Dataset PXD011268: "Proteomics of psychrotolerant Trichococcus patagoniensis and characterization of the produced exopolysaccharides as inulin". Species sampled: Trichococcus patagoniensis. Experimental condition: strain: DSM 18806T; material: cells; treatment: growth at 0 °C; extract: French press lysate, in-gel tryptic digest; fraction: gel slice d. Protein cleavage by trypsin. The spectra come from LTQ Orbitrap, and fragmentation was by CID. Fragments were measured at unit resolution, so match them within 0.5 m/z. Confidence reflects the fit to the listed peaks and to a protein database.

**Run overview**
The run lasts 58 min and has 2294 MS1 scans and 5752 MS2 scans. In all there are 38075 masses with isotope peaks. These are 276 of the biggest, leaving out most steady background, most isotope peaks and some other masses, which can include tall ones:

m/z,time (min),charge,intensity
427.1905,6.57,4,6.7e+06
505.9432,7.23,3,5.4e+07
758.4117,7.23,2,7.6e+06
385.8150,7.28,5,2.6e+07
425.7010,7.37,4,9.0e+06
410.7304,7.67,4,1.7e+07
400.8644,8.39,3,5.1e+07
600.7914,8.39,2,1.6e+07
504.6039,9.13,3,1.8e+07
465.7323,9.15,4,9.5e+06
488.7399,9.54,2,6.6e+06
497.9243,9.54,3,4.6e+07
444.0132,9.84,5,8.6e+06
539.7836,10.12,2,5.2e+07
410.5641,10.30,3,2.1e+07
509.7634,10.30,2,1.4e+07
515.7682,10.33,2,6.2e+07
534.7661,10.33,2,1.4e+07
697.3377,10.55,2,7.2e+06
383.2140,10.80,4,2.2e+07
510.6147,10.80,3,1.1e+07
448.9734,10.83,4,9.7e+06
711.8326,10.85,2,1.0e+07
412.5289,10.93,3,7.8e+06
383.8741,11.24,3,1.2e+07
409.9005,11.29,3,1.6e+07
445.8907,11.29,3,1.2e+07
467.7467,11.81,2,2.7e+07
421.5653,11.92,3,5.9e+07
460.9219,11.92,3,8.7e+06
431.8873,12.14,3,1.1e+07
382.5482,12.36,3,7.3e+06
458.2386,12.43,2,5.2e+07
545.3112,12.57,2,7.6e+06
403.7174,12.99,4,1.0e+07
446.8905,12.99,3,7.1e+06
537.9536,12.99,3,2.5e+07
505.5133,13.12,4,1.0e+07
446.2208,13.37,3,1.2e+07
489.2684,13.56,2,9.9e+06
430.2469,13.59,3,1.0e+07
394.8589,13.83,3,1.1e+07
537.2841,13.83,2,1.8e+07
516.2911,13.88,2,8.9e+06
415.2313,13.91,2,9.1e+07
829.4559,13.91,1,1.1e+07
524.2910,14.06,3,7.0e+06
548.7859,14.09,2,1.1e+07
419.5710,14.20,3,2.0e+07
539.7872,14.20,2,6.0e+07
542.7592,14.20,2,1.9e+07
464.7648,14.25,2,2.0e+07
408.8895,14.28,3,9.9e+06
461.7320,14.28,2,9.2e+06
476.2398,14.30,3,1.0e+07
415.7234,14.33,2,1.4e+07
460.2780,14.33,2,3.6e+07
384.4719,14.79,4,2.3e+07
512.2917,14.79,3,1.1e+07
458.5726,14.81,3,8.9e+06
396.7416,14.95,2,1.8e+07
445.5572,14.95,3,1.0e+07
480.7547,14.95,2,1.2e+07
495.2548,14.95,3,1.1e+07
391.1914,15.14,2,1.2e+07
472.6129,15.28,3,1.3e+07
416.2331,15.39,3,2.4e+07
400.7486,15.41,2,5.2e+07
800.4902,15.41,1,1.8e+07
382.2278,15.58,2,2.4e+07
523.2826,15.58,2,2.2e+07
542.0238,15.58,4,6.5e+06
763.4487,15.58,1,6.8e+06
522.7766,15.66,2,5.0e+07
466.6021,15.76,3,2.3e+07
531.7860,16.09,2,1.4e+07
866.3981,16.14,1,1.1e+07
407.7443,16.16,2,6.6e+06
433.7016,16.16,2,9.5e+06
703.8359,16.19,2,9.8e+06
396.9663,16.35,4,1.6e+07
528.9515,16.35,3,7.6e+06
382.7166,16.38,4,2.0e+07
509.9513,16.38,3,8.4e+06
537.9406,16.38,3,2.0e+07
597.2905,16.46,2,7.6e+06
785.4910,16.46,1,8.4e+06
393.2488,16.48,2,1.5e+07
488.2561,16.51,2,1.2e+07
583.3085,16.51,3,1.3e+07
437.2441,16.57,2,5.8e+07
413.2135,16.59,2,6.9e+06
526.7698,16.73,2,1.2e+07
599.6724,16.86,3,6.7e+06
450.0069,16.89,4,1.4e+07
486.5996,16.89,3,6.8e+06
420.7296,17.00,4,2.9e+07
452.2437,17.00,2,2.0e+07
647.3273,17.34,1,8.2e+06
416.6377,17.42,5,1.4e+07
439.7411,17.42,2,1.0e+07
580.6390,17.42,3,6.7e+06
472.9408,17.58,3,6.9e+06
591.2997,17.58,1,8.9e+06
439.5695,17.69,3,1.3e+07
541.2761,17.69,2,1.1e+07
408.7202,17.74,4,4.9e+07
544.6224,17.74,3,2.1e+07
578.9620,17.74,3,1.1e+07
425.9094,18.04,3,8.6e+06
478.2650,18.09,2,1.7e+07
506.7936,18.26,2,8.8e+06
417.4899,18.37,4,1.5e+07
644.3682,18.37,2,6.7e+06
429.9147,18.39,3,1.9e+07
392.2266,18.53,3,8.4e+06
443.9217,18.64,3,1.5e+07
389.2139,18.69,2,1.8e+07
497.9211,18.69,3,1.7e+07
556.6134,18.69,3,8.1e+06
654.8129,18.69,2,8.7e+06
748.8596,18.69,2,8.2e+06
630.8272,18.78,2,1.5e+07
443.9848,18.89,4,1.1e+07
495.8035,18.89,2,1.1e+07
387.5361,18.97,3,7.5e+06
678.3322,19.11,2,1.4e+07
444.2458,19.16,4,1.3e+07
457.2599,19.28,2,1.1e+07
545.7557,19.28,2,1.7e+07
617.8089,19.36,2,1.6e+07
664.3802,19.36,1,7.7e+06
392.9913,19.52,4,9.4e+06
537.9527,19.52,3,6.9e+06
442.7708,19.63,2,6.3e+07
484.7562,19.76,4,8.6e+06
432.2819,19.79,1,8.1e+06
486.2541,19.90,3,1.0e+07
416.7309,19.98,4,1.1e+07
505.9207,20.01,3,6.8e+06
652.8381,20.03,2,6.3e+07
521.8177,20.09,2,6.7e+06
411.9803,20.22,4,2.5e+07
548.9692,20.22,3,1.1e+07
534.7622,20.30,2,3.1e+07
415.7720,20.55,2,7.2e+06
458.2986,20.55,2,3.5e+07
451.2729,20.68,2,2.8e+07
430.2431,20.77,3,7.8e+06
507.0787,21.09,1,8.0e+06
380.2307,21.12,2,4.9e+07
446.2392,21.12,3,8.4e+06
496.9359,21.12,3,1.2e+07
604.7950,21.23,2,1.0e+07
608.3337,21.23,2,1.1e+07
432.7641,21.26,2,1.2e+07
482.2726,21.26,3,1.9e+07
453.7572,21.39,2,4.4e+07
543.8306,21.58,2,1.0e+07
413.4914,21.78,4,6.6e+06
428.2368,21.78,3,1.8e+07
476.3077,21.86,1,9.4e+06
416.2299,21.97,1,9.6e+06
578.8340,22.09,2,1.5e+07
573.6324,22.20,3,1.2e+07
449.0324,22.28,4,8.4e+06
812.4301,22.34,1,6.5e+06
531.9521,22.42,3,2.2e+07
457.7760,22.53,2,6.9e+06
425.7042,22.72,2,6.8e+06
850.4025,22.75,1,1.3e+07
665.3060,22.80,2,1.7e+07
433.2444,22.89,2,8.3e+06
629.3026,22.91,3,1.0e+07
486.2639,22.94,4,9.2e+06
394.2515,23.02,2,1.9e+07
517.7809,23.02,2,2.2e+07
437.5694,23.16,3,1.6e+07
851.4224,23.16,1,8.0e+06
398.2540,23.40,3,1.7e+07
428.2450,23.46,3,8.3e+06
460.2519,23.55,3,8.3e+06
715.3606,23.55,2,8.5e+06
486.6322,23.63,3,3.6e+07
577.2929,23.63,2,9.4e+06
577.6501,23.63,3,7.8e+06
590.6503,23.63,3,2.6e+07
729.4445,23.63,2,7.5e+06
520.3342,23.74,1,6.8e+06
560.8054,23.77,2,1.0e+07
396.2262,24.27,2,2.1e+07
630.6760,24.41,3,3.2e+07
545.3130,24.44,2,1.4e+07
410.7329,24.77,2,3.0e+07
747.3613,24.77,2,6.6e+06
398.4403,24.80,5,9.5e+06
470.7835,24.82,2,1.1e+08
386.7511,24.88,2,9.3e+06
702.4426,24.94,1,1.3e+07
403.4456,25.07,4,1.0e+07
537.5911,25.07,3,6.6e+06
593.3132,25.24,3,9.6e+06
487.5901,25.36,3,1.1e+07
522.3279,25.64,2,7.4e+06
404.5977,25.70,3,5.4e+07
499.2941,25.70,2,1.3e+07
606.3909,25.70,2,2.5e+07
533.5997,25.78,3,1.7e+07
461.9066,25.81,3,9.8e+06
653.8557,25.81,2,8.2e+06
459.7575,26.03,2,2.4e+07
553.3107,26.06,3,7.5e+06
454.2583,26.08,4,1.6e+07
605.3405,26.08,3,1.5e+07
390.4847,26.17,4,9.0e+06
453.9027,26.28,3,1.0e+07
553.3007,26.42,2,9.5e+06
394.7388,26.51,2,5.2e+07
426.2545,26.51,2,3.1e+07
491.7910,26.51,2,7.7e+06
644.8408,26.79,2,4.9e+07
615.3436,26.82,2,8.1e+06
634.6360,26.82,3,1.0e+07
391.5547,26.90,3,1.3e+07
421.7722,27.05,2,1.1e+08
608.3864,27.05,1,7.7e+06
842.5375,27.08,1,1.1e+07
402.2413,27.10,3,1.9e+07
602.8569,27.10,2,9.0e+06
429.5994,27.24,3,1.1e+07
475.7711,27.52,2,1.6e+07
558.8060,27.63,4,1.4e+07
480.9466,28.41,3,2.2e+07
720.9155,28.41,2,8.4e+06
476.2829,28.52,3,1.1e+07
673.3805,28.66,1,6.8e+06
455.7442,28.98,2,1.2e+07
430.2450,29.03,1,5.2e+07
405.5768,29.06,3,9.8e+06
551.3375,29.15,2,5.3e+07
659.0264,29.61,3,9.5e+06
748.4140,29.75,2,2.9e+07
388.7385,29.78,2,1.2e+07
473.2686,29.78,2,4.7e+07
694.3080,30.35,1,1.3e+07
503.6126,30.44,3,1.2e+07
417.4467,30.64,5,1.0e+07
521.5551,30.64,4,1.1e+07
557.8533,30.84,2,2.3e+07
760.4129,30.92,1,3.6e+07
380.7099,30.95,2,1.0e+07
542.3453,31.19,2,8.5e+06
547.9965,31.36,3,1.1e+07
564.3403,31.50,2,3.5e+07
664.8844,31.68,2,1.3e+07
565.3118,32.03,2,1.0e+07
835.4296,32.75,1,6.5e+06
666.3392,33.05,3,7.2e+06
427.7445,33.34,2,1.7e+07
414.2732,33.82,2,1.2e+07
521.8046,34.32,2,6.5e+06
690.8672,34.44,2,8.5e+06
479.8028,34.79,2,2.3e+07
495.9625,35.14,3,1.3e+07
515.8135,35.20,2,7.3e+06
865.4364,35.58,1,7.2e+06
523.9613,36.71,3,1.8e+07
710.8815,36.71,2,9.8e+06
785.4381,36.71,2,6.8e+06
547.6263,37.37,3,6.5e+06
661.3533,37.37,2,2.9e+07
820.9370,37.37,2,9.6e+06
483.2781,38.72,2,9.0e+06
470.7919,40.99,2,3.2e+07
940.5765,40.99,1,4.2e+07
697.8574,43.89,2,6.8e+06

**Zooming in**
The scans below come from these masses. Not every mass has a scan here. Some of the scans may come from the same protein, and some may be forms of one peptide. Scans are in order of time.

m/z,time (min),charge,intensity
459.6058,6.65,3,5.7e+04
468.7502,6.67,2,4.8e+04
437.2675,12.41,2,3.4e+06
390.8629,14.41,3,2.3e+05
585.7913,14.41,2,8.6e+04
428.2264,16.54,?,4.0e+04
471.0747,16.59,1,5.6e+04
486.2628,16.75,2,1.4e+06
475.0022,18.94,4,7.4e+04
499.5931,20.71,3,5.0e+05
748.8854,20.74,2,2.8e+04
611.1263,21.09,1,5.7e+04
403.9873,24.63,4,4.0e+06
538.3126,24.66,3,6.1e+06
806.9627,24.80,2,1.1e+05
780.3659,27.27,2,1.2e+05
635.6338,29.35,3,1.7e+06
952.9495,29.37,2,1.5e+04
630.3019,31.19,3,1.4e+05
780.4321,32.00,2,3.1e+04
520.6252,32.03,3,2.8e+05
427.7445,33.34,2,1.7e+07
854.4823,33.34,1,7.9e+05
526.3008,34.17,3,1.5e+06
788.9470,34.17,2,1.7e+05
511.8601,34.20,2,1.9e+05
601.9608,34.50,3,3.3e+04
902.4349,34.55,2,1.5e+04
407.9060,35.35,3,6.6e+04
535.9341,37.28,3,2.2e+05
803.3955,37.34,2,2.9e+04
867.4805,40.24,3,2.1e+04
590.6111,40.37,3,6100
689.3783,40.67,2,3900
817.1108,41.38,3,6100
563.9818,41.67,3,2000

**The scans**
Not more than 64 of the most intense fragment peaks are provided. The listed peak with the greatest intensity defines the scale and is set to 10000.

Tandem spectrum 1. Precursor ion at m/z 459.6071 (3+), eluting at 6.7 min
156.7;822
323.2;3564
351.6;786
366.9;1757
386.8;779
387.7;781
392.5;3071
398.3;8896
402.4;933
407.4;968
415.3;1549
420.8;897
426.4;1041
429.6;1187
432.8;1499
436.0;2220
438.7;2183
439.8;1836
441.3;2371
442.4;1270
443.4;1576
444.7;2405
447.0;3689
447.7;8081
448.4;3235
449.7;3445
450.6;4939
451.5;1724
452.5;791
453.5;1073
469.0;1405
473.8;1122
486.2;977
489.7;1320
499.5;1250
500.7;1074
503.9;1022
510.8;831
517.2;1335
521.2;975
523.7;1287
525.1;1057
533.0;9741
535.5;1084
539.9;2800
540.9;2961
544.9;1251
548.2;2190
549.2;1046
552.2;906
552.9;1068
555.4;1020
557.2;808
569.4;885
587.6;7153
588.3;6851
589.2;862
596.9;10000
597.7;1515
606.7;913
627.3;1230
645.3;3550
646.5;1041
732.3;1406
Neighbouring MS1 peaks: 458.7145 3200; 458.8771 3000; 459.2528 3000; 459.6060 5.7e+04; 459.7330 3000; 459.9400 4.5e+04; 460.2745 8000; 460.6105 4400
Proposed sequence: AIKKYKPTTNGR
How sure: confident
Competing matches: n/a
From: Large ribosomal subunit protein uL2 (rplB, A0A2T5IPC1)
Peak assignments:
y10^2+: 596.9
y9^2+: 533.0
y10^3+: 398.3
y4: 447.0
y6^2+: 323.2
y6: 645.3
b4: 441.3
y5: 548.2
b6^2+: 366.9
b7^2+: 415.3
b6: 732.3
y8^2+: 469.0
y5 isotope: 549.2
y7^2+: 387.7

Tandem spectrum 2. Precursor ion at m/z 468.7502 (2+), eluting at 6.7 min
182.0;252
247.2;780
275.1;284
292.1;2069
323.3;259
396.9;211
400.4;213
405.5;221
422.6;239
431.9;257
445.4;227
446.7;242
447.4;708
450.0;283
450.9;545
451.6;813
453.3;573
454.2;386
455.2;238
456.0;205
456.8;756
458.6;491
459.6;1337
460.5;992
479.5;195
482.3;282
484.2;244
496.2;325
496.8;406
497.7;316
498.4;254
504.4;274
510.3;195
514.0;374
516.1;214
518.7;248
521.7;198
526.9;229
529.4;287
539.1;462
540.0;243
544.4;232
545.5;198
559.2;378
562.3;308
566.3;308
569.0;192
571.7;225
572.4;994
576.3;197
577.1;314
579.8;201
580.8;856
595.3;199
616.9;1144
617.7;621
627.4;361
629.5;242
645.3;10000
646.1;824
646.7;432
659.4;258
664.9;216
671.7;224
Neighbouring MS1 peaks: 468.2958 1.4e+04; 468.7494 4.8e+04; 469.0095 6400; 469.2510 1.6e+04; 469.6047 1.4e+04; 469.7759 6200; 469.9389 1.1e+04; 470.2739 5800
Proposed sequence: YKPTTNGR
How sure: leaning
Competing matches: n/a
From: Large ribosomal subunit protein uL2 (rplB, A0A2T5IPC1), if the peptide is right
Peak assignments:
y6: 645.3
b2: 292.1
precursor-H2O^2+: 459.6
y6 isotope: 646.1
b2-NH3: 275.1

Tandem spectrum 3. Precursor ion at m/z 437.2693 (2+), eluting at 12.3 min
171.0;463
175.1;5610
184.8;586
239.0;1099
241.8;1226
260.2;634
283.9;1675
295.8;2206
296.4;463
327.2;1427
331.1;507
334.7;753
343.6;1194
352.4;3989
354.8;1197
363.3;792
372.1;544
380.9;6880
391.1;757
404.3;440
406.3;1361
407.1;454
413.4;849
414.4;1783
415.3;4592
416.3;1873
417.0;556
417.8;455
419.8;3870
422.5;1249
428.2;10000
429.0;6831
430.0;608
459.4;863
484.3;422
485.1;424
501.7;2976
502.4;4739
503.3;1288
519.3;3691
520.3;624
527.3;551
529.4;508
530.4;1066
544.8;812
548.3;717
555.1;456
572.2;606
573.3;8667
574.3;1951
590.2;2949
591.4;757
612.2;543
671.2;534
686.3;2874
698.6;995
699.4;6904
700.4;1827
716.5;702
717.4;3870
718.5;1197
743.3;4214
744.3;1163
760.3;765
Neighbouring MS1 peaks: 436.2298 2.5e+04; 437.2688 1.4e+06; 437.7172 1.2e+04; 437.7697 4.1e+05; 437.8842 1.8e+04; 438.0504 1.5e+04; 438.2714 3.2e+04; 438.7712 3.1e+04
Proposed sequence: LGLASTRR
How sure: fairly confident
Competing matches: n/a
From: Small ribosomal subunit protein uS4 (rpsD, A0A2T5IR70)
Peak assignments:
precursor-H2O^2+: 428.2
b7: 699.4
y7^2+: 380.9
y1: 175.1
y6^2+: 352.4
y4: 519.3
y5: 590.2
y6-NH3: 686.3
y5^2+: 295.8
b7 isotope: 700.4
a4: 327.2
y4^2+: 260.2
y4 isotope: 520.3
y2: 331.1
b2: 171.0

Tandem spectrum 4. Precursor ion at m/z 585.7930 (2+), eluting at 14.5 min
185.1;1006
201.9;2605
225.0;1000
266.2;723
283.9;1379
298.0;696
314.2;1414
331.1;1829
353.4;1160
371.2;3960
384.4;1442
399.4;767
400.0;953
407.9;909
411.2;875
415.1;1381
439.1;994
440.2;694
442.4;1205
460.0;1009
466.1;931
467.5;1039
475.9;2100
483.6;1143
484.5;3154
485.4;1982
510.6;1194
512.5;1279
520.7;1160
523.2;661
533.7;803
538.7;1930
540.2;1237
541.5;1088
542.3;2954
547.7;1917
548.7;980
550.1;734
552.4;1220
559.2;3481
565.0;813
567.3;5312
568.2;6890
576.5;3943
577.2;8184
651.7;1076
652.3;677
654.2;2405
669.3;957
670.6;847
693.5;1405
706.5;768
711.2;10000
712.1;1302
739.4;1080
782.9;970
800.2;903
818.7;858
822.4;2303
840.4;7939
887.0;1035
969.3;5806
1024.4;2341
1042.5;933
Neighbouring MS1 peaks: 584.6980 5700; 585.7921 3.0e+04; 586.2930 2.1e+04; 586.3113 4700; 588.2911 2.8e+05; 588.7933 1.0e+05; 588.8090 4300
Proposed sequence: SNEEGGILSHK
How sure: confident
Competing matches: n/a
From: Cell fate regulator YaaT (PSP1 superfamily) (C8U37_11617, A0A2T5IFQ9)
Peak assignments:
y7: 711.2
y8: 840.4
y9: 969.3
y3: 371.2
precursor-H2O^2+: 576.5
y10^2+: 542.3
b2: 201.9
y6: 654.2
b10: 1024.4
b3: 331.1
y2: 283.9
y7 isotope: 712.1
b4: 460.0
y4-H2O: 466.1
b8: 800.2
y2-H2O: 266.2

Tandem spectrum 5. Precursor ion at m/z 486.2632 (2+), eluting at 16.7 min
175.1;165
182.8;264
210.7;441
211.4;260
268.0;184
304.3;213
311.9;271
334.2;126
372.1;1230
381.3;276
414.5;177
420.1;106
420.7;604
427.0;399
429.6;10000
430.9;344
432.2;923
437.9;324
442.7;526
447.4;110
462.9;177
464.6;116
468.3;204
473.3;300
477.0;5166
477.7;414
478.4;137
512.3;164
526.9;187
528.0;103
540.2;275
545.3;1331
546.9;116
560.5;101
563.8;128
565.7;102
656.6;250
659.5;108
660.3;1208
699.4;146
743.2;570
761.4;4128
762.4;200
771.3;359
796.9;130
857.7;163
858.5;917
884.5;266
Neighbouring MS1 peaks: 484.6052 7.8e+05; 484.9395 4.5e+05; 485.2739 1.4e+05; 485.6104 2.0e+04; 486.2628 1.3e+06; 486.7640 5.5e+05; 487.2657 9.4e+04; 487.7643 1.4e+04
Proposed sequence: LPTDIQER
How sure: confident
Competing matches: n/a
From: Uracil phosphoribosyltransferase (upp, A0A2T5IN55)
Peak assignments:
y7^2+: 429.6
precursor-H2O^2+: 477.0
y6: 761.4
y4: 545.3
y6-H2O^2+: 372.1
y5: 660.3
y3: 432.2
y7: 858.5
y6-H2O: 743.2
b4: 427.0
y6^2+: 381.3
b5: 540.2
y2: 304.3
y6 isotope: 762.4

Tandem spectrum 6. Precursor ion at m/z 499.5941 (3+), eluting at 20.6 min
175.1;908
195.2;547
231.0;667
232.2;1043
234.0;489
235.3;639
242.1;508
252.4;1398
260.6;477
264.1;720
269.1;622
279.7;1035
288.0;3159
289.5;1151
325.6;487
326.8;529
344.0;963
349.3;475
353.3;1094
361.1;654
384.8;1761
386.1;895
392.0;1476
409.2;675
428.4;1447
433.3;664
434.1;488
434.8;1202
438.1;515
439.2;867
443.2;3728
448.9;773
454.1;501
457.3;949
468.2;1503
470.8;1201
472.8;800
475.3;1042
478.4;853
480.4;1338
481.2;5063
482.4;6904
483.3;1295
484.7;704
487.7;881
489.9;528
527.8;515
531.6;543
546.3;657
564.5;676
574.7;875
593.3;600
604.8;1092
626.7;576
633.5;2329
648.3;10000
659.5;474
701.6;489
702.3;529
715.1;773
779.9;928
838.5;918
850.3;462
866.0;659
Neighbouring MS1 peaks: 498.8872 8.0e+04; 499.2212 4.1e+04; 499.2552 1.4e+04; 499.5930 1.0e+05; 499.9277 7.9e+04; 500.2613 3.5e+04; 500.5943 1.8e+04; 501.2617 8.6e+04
Proposed sequence: M[Oxidation]SNGQIIPIHASGR
How sure: fairly confident
Competing matches: n/a
From: tRNA pseudouridine synthase A (truA, A0A2T5IHE4)
Peak assignments:
y9^2+: 482.4
b12^2+: 633.5
y2: 232.2
y1: 175.1
y11^2+: 574.7
y10^2+: 546.3
b3: 349.3

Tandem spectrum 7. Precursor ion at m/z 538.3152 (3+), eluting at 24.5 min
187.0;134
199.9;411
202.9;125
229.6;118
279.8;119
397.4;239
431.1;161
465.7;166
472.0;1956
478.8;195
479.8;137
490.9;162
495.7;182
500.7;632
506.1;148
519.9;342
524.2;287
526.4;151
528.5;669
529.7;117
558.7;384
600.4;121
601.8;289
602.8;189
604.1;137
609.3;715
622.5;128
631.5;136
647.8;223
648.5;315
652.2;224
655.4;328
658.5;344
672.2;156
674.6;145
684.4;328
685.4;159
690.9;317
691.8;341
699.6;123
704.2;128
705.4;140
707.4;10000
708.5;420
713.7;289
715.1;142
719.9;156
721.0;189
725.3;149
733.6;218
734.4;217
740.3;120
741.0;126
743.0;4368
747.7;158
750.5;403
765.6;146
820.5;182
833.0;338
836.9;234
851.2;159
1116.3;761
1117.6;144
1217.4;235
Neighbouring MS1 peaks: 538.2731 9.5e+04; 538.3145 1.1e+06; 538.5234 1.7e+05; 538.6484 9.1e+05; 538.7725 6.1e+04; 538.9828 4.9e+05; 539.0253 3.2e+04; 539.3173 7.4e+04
Proposed sequence: KAPVTPWGKPALGYK
How sure: confident
Competing matches: n/a
From: Large ribosomal subunit protein uL2 (rplB, A0A2T5IPC1)
Peak assignments:
y13^2+: 707.4
y14^2+: 743.0
y13^3+: 472.0
y11^2+: 609.3
b2: 199.9
y11: 1217.4
b13^2+: 652.2

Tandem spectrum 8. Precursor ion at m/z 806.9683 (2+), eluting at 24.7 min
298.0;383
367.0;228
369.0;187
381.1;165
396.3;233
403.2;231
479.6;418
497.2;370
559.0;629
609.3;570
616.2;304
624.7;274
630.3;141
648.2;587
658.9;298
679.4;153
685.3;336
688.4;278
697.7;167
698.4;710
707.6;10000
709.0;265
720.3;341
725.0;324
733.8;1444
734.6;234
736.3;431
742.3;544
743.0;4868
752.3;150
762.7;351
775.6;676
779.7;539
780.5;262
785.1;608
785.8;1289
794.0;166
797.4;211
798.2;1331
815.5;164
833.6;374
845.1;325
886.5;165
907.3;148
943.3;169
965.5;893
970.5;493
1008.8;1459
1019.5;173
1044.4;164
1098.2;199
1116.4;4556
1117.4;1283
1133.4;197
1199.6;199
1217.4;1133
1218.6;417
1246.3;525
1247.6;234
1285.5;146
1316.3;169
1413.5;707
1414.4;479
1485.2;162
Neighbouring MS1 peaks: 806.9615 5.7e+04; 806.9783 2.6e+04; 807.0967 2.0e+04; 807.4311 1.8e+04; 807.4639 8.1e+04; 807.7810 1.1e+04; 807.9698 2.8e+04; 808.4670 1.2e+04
Same neutral mass as scan 7, in a different charge state and at about the same time. Shared peaks include that scan's y11, y11^2+, y13^2+ and y14^2+.
Proposed sequence: KAPVTPWGKPALGYK
How sure: confident
Competing matches: n/a
From: Large ribosomal subunit protein uL2 (rplB, A0A2T5IPC1)
Peak assignments:
y13^2+: 707.6
y14^2+: 743.0
y10: 1116.4
b14^2+ or y14-H2O^2+: 733.8
y10 isotope: 1117.4
y11: 1217.4
b9: 965.5
y13: 1413.5
y6: 648.2
y11^2+: 609.3
y13 isotope: 1414.4
b5: 497.2
y12^2+: 658.9
b4: 396.3
y3: 367.0
b10-H2O: 1044.4

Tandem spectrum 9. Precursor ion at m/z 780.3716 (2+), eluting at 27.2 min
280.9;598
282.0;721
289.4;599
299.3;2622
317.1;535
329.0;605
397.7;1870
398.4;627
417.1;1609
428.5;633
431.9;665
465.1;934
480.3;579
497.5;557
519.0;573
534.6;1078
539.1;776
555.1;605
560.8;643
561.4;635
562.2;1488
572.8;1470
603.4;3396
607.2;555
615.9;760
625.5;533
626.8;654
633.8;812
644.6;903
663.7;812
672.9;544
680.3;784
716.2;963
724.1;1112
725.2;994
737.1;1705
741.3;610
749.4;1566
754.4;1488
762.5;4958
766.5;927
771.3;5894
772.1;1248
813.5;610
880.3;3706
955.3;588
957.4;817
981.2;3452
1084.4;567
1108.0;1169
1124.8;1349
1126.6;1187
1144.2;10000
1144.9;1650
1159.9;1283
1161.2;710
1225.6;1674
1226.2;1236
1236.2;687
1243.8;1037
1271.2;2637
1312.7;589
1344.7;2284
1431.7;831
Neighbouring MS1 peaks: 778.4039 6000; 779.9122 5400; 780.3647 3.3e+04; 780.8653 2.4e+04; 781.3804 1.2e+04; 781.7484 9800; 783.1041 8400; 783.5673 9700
Proposed sequence: SQTVYTNYWQNR
How sure: confident
Competing matches: n/a
From: Uncharacterized protein (C8U37_11260, A0A2T5IJ27)
Peak assignments:
y8: 1144.2
precursor-H2O^2+: 771.3
y6: 880.3
y7: 981.2
y4: 603.4
y10: 1344.7
y11^2+: 737.1
y9-H2O: 1225.6
y3: 417.1
y5-NH3: 749.4
b5-NH3: 562.2
y8^2+: 572.8
y5: 766.5
b8: 957.4
b6: 680.3
b5-H2O: 561.4
y10^2+: 672.9
b3: 317.1

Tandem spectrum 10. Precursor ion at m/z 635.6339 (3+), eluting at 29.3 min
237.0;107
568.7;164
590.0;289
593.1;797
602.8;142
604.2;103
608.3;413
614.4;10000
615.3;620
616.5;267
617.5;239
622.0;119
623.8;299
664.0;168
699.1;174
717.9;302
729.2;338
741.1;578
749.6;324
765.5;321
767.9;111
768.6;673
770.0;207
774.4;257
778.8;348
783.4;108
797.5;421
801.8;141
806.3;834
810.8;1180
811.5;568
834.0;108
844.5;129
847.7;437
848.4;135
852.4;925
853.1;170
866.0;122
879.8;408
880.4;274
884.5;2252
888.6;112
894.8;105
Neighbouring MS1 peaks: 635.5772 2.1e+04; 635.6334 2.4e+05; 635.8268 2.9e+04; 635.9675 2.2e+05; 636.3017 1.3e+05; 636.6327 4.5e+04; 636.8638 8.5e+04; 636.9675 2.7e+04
Proposed sequence: HM[Oxidation]YGM[Oxidation]NERQFATLFK
How sure: confident
Competing matches: n/a
From: Small ribosomal subunit protein uS4 (rpsD, A0A2T5IR70)
Peak assignments:
y14^2+: 884.5
y13^2+: 810.8
b13^2+: 806.3
b13-H2O^2+: 797.5
b14^2+: 879.8

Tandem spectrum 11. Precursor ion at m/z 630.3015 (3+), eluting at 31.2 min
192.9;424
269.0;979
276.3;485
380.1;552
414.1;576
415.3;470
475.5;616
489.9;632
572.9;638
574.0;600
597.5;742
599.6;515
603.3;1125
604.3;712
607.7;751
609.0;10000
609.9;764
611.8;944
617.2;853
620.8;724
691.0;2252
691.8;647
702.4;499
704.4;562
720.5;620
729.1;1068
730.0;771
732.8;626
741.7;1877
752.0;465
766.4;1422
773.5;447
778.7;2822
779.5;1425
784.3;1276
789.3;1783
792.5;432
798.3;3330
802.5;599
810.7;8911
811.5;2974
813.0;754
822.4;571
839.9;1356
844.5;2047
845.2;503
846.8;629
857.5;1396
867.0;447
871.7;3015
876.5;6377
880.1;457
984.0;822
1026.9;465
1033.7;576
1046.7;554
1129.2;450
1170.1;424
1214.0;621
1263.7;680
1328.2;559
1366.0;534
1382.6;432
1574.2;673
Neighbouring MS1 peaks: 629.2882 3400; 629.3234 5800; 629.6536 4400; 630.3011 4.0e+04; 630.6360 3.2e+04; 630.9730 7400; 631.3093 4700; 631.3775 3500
Relative to scan 10, this peptide measures about 16.00 Da lighter. The peaks in common include scan 10's y13^2+. Moved by the same mass, divided by the ion's charge: that scan's b13^2+ to 798.3, b14^2+ to 871.7, y14^2+ to 876.5.
Proposed sequence: HMYGM[Oxidation]NERQFATLFK
How sure: confident
Competing matches: n/a
From: Small ribosomal subunit protein uS4 (rpsD, A0A2T5IR70)
Peak assignments:
y13^2+: 810.7
y14^2+: 876.5
b13^2+: 798.3
b14^2+: 871.7
b11^2+: 691.0
b12^2+: 741.7
b13-H2O^2+: 789.3
y12^2+: 729.1
b2: 269.0
b12-H2O^2+: 732.8
y12-H2O^2+: 720.5
b3-H2O: 414.1
y2-H2O: 276.3
y11-H2O: 1382.6

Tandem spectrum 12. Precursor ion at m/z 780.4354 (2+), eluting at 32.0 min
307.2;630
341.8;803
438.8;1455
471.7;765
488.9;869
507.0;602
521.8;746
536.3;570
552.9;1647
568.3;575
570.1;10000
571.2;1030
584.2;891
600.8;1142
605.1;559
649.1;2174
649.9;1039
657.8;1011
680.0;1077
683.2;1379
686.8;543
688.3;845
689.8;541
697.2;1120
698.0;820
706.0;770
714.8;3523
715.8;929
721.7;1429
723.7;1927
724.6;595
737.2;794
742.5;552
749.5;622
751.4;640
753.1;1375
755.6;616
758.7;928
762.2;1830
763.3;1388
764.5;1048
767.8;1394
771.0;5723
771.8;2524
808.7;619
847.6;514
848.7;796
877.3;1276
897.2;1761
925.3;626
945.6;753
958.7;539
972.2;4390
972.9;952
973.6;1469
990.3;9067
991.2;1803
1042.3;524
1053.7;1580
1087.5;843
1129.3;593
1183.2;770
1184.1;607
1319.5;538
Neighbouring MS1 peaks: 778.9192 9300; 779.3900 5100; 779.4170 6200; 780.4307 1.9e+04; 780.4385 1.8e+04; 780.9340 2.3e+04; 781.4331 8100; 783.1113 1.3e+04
Proposed sequence: SNASFKNKIPNLNI
How sure: confident
Competing matches: n/a
From: Uncharacterized protein (C8U37_11260, A0A2T5IJ27)
Peak assignments:
y5: 570.1
b9: 990.3
precursor-H2O^2+: 771.0
b9-H2O: 972.2
b13^2+: 714.8
b9 isotope: 991.2
y9: 1053.7
y6: 683.2
b8: 877.3
y10^2+: 600.8
y12^2+: 680.0
y5 isotope: 571.2
b12^2+: 657.8
b5-H2O: 488.9
b10: 1087.5
y8: 925.3
b5: 507.0

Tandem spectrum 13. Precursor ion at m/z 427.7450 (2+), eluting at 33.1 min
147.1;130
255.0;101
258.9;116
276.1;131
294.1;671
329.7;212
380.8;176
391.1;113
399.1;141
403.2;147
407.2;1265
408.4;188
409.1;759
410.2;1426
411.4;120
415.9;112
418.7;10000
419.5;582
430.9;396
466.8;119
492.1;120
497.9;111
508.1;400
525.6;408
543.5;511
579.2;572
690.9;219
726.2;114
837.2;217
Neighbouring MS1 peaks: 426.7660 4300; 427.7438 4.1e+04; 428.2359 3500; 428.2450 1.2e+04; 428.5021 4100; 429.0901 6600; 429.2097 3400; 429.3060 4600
Proposed sequence: QFATLFK
How sure: confident
Competing matches: n/a
From: Small ribosomal subunit protein uS4 (rpsD, A0A2T5IR70)
Peak assignments:
precursor-H2O^2+: 418.7
y3: 407.2
y2: 294.1
y5: 579.2
y4: 508.1

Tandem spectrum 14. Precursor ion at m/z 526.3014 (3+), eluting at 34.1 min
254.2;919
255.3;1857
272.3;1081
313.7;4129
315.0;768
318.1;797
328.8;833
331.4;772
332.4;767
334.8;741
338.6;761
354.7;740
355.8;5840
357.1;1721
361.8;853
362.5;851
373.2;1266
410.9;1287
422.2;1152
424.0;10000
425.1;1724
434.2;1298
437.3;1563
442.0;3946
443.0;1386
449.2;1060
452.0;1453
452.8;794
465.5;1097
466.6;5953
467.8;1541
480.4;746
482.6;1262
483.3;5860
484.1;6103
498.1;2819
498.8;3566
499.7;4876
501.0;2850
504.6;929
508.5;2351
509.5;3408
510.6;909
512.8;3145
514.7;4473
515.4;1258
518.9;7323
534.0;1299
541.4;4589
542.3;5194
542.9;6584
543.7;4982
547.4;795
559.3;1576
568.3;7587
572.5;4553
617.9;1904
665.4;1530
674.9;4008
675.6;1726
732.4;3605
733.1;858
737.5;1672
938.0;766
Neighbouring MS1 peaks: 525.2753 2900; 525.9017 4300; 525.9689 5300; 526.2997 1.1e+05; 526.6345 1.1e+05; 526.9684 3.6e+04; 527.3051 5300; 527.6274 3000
Proposed sequence: LDNVVYRLGLASTR
How sure: confident
Competing matches: n/a
From: Small ribosomal subunit protein uS4 (rpsD, A0A2T5IR70)
Peak assignments:
y10^2+: 568.3
y9^2+: 518.9
b5: 541.4
b10^2+: 572.5
y12^2+: 674.9
y13^2+: 732.4
y11^2+: 617.9
y8^2+: 437.3
y4: 434.2
y5: 547.4

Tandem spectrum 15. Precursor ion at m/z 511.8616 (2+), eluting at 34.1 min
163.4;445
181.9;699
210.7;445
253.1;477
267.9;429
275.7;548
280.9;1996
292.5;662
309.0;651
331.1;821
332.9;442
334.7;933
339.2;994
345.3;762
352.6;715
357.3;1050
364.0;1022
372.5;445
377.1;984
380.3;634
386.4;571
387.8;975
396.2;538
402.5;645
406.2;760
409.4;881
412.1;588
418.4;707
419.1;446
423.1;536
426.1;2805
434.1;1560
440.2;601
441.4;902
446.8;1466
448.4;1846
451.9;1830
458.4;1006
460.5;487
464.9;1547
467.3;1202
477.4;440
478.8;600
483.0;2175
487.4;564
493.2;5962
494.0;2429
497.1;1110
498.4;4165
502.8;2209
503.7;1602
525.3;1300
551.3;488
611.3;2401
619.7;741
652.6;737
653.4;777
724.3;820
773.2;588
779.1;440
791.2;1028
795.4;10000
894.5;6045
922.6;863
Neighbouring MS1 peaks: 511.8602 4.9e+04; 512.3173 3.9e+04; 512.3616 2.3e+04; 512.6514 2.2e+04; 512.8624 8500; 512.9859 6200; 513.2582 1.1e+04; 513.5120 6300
Proposed sequence: KVAIIPILR
How sure: confident
Competing matches: n/a
From: Uracil phosphoribosyltransferase (upp, A0A2T5IN55)
Peak assignments:
y7: 795.4
y8: 894.5
y4: 498.4
y5: 611.3
precursor-H2O^2+: 502.8
b5: 525.3
b4: 412.1

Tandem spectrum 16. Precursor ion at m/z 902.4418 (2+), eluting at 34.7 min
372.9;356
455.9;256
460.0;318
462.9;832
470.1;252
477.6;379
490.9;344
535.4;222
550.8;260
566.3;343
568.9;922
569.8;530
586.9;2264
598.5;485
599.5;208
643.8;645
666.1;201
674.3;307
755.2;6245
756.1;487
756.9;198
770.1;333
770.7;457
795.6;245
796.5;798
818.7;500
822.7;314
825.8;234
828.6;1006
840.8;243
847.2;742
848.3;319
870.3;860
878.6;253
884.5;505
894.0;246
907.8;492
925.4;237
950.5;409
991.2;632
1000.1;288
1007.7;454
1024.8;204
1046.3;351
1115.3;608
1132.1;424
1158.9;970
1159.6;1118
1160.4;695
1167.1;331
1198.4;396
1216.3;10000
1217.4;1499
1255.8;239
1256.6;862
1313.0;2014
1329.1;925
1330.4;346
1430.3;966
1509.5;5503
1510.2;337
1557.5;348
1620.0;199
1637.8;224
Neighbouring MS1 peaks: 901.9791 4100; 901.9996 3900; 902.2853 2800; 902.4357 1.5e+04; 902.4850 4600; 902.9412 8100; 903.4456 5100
Proposed sequence: FM[Oxidation]PVGPISYYEAGQTK
How sure: fairly confident
Competing matches: n/a
From: Cell fate regulator YaaT (PSP1 superfamily) (C8U37_11617, A0A2T5IFQ9)
Peak assignments:
y14^2+: 755.2
y14: 1509.5
y10: 1159.6
y11: 1256.6
y7: 796.5

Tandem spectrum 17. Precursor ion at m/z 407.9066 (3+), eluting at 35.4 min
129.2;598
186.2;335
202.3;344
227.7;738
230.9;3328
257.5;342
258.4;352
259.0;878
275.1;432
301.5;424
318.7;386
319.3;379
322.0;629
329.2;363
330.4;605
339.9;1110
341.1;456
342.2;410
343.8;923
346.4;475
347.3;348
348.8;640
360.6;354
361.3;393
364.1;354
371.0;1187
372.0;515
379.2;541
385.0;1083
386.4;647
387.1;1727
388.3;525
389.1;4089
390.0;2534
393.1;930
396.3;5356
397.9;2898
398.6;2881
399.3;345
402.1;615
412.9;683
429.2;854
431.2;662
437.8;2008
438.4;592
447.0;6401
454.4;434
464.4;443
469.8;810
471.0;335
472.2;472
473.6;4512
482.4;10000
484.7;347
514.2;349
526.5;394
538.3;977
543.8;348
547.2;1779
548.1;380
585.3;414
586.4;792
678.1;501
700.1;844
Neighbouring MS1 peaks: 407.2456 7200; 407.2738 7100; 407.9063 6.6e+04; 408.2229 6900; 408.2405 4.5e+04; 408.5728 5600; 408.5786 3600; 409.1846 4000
Proposed sequence: [Gln->pyro-Glu]-QFATLFKKAGK
How sure: confident
Competing matches: n/a
From: Small ribosomal subunit protein uS4 (rpsD, A0A2T5IR70)
Peak assignments:
y9^2+: 482.4
y8^2+: 447.0
y7^2+: 396.3
a2: 230.9
y8-H2O^2+: 437.8
y10^3+: 371.0
y6^2+: 339.9
b10^2+: 538.3
b2: 259.0
b4: 431.2
y3: 275.1

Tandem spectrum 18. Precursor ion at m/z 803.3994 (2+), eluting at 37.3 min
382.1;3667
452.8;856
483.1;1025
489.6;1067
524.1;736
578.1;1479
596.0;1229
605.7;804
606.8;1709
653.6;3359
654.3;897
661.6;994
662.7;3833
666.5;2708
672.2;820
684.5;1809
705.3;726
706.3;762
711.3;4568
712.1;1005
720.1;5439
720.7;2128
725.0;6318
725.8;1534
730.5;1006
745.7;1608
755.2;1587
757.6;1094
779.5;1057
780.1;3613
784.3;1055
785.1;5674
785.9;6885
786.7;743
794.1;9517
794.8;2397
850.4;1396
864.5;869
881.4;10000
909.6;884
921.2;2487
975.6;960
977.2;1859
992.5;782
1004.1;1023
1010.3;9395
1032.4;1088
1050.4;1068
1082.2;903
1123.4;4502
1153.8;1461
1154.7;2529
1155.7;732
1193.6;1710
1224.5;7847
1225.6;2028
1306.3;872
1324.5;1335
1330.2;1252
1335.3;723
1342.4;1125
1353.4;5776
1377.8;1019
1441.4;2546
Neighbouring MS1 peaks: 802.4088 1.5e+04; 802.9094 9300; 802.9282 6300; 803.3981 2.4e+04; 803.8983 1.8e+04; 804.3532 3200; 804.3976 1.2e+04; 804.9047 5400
Proposed sequence: DHETLEPVEYFVK
How sure: confident
Competing matches: n/a
From: Uracil phosphoribosyltransferase (upp, A0A2T5IN55)
Peak assignments:
y7: 881.4
precursor-H2O^2+: 794.1
y8: 1010.3
y10: 1224.5
b6: 725.0
y11: 1353.4
y9: 1123.4
b3: 382.1
b12-H2O: 1441.4
b8: 921.2
y10 isotope: 1225.6
y12^2+: 745.7
b5-H2O: 578.1
b5: 596.0
b11-H2O: 1342.4
b9: 1050.4
y6: 784.3
b4: 483.1
y8-H2O: 992.5
y11-H2O: 1335.3

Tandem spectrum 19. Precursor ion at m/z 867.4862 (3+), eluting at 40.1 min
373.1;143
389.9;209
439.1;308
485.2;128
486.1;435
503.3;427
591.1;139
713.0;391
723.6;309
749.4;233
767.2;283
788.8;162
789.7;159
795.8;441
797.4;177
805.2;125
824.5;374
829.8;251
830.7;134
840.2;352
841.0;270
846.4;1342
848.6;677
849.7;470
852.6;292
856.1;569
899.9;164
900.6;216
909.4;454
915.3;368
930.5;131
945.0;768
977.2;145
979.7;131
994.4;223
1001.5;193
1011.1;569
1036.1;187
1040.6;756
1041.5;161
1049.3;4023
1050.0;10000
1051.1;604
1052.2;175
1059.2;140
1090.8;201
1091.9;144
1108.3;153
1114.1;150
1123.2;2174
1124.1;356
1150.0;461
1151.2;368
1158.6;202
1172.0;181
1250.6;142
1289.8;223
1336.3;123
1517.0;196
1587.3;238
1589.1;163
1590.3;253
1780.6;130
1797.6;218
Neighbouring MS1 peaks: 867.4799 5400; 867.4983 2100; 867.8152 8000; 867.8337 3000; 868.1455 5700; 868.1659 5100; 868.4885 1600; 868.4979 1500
Proposed sequence: IGNAM[Oxidation]PLANIPVGTVIHNIETKPGK
How sure: fairly confident
Competing matches: n/a
From: Large ribosomal subunit protein uL2 (rplB, A0A2T5IPC1)
Peak assignments:
y20^2+: 1050.0
y21^2+: 1123.2
b10: 1011.1
b7: 713.0
b15-H2O^2+: 723.6
y22^2+: 1158.6

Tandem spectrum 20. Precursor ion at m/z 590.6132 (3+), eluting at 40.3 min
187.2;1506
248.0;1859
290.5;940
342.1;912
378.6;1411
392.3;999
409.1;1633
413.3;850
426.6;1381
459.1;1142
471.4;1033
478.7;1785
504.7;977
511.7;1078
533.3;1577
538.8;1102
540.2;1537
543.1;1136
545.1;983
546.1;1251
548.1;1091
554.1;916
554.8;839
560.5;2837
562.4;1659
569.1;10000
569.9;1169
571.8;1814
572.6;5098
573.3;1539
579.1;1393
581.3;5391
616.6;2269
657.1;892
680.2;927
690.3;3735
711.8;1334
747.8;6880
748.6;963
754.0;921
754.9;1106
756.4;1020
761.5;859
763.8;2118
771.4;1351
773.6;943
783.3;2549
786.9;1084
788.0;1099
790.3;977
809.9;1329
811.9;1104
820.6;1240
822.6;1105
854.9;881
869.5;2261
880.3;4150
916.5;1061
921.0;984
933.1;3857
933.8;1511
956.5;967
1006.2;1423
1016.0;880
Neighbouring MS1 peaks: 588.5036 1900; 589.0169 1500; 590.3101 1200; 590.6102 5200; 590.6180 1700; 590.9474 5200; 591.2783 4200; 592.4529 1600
Proposed sequence: M[Oxidation]GADFLYSLDTLHDR
How sure: confident
Competing matches: n/a
From: Elongation factor G (fusA, A0A2T5IP98)
Peak assignments:
y12^2+: 747.8
y11^2+: 690.3
y9^2+: 560.5
y13^2+: 783.3
y7: 869.5
y8^2+: 478.7
y4: 540.2
y14^2+: 811.9
y6: 756.4
y8: 956.5

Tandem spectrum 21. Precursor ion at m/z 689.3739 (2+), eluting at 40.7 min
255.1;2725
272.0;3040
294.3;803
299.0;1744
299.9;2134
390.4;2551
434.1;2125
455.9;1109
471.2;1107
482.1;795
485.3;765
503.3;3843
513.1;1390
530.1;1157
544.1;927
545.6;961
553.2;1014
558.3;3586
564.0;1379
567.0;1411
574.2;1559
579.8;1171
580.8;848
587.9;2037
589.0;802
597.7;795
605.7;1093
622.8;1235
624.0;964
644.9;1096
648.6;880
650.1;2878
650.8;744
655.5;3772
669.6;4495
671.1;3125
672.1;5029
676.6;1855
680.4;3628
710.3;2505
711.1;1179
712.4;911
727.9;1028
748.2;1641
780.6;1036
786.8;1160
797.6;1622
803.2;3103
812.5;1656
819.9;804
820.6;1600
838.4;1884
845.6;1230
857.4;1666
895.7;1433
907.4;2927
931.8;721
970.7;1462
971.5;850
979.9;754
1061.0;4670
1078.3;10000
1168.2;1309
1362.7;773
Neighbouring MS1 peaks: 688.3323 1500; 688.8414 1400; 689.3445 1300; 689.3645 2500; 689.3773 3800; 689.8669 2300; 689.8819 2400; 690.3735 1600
Proposed sequence: WLGNSGLFINTR
How sure: confident
Competing matches: n/a
From: L-ascorbate metabolism protein UlaG (Beta-lactamase superfamily) (C8U37_11289, A0A2T5IJ30)
Peak assignments:
y10: 1078.3
y4: 503.3
precursor-H2O^2+: 680.4
b5: 558.3
a2: 272.0
y8: 907.4
y5: 650.1
y3: 390.4
b7-H2O: 710.3
b2: 299.9
b8-H2O: 857.4
y7: 820.6
b7-H2O isotope: 711.1
a5: 530.1
b4: 471.2
b9-NH3: 971.5
y4-H2O: 485.3

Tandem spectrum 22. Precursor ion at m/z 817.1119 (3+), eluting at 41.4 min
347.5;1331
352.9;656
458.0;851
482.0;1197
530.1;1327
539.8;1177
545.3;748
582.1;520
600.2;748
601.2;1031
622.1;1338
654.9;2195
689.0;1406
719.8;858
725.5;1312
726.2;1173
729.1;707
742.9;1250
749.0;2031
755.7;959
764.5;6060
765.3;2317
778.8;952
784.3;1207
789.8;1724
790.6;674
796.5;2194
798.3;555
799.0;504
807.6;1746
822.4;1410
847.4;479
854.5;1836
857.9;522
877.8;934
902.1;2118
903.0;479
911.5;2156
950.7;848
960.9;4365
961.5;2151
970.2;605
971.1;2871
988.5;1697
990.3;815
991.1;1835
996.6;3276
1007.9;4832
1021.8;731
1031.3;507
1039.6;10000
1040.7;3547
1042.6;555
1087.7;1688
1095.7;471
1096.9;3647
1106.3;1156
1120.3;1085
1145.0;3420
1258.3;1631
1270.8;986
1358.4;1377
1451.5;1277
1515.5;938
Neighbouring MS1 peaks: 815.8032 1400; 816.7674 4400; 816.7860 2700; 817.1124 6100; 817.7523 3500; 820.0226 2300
Proposed sequence: SAVISAVQ[Deamidated]TTIEKSIAM[Oxidation]SKPKEN
How sure: tentative
Competing matches: SAVISAVQTTIEKSIAM[Oxidation]SKPKEN picked at isotope +1 (doubtful); SAVISAVQTTIEKSIAM[Oxidation]SKPKEN[Deamidated] (doubtful)
From: Pyrroline-5-carboxylate reductase (proC, A0A2T5IQG6), if the peptide is right
Peak assignments under the best match:
y19^2+: 1039.6
y21^3+: 764.5
y17^2+: 960.9
y20^2+: 1096.9
y18^2+: 996.6
b15^2+: 765.3
y14^2+: 796.5
y16^2+: 911.5
y20-H2O^2+: 1087.7
y10: 1120.3
b12^2+: 601.2
b20-H2O^2+: 1021.8
y15^2+: 847.4

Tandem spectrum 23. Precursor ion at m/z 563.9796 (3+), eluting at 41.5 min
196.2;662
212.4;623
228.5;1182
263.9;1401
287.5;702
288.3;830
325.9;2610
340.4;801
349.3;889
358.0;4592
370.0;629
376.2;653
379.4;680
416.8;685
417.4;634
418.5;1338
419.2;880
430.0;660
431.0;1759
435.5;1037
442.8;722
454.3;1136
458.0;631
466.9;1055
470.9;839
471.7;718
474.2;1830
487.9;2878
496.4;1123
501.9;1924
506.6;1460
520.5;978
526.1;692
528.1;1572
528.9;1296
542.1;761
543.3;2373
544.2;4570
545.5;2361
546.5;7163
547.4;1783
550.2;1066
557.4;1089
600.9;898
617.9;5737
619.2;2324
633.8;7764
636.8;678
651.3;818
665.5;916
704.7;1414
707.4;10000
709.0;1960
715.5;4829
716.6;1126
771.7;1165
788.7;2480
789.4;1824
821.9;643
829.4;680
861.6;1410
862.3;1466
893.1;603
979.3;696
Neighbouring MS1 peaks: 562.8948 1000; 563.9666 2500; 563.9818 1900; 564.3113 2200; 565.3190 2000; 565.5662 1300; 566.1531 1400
Proposed sequence: IYM[Oxidation]PIDLIPDIKDK
How sure: confident
Competing matches: n/a
From: GntR family transcriptional regulator (C8U37_1196, A0A2T5IDS7)
Peak assignments:
y12^2+: 707.4
y11^2+: 633.8
y5: 617.9
y6^2+: 358.0
b8^2+: 487.9
y13^2+: 788.7
b7: 862.3

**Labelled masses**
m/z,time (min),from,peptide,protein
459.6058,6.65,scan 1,AIKKYKPTTNGR,rplB
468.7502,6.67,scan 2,YKPTTNGR (uncertain),"rplB, if the peptide is right"
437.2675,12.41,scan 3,LGLASTRR,rpsD
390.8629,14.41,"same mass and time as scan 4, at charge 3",SNEEGGILSHK,Cell fate regulator YaaT (PSP1 superfamily) (A0A2T5IFQ9)
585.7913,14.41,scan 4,SNEEGGILSHK,Cell fate regulator YaaT (PSP1 superfamily) (A0A2T5IFQ9)
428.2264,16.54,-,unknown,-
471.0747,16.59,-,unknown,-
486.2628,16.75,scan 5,LPTDIQER,upp
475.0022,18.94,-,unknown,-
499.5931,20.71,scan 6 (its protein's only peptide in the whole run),M[Oxidation]SNGQIIPIHASGR,truA (rests on one peptide)
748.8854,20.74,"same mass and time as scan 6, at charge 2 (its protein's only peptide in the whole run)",M[Oxidation]SNGQIIPIHASGR,truA (rests on one peptide)
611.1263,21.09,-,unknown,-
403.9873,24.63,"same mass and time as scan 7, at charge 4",KAPVTPWGKPALGYK,rplB
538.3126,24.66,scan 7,KAPVTPWGKPALGYK,rplB
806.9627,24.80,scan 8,KAPVTPWGKPALGYK,rplB
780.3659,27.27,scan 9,SQTVYTNYWQNR,Uncharacterized protein (A0A2T5IJ27)
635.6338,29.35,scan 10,HM[Oxidation]YGM[Oxidation]NERQFATLFK,rpsD
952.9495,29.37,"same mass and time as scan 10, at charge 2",HM[Oxidation]YGM[Oxidation]NERQFATLFK,rpsD
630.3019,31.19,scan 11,HMYGM[Oxidation]NERQFATLFK,rpsD
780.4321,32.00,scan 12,SNASFKNKIPNLNI,Uncharacterized protein (A0A2T5IJ27)
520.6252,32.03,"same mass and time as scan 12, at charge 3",SNASFKNKIPNLNI,Uncharacterized protein (A0A2T5IJ27)
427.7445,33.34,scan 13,QFATLFK,rpsD
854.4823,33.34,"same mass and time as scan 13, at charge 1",QFATLFK,rpsD
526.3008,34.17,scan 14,LDNVVYRLGLASTR,rpsD
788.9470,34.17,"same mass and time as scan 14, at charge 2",LDNVVYRLGLASTR,rpsD
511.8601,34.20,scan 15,KVAIIPILR,upp
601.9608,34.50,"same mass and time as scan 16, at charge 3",FM[Oxidation]PVGPISYYEAGQTK,Cell fate regulator YaaT (PSP1 superfamily) (A0A2T5IFQ9)
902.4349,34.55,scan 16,FM[Oxidation]PVGPISYYEAGQTK,Cell fate regulator YaaT (PSP1 superfamily) (A0A2T5IFQ9)
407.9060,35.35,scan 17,[Gln->pyro-Glu]-QFATLFKKAGK,rpsD
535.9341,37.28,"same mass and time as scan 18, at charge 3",DHETLEPVEYFVK,upp
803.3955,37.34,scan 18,DHETLEPVEYFVK,upp
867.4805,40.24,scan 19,IGNAM[Oxidation]PLANIPVGTVIHNIETKPGK,rplB
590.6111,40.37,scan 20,M[Oxidation]GADFLYSLDTLHDR,fusA
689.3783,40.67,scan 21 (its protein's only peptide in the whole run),WLGNSGLFINTR,L-ascorbate metabolism protein UlaG (Beta-lactamase superfamily) (A0A2T5IJ30) (rests on one peptide)
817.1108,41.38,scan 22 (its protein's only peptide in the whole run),SAVISAVQ[Deamidated]TTIEKSIAM[Oxidation]SKPKEN (uncertain),"proC, if the peptide is right (rests on one peptide)"
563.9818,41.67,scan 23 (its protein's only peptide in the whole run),IYM[Oxidation]PIDLIPDIKDK,GntR family transcriptional regulator (A0A2T5IDS7) (rests on one peptide)

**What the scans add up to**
- Scans 1, 7, 8 and 19: 3 peptides of Large ribosomal subunit protein uL2 (rplB, A0A2T5IPC1). These scans cover residues 2-13, 126-150 and 244-258 of its 276 residues. Scan 2 may belong here too.
- Scans 3, 10, 11, 13, 14 and 17: 5 peptides of Small ribosomal subunit protein uS4 (rpsD, A0A2T5IR70). These scans cover residues 59-77 and 95-109 of its 203 residues.
- Scans 4 and 16: 2 peptides of Cell fate regulator YaaT (PSP1 superfamily) (C8U37_11617, A0A2T5IFQ9). These scans cover residues 9-24 and 51-61 of its 263 residues.
- Scans 5, 15 and 18: 3 peptides of Uracil phosphoribosyltransferase (upp, A0A2T5IN55). These scans cover residues 65-73 and 99-119 of its 205 residues.
- Scans 9 and 12: 2 peptides of Uncharacterized protein (C8U37_11260, A0A2T5IJ27). These scans cover residues 2-13 and 153-166 of its 166 residues.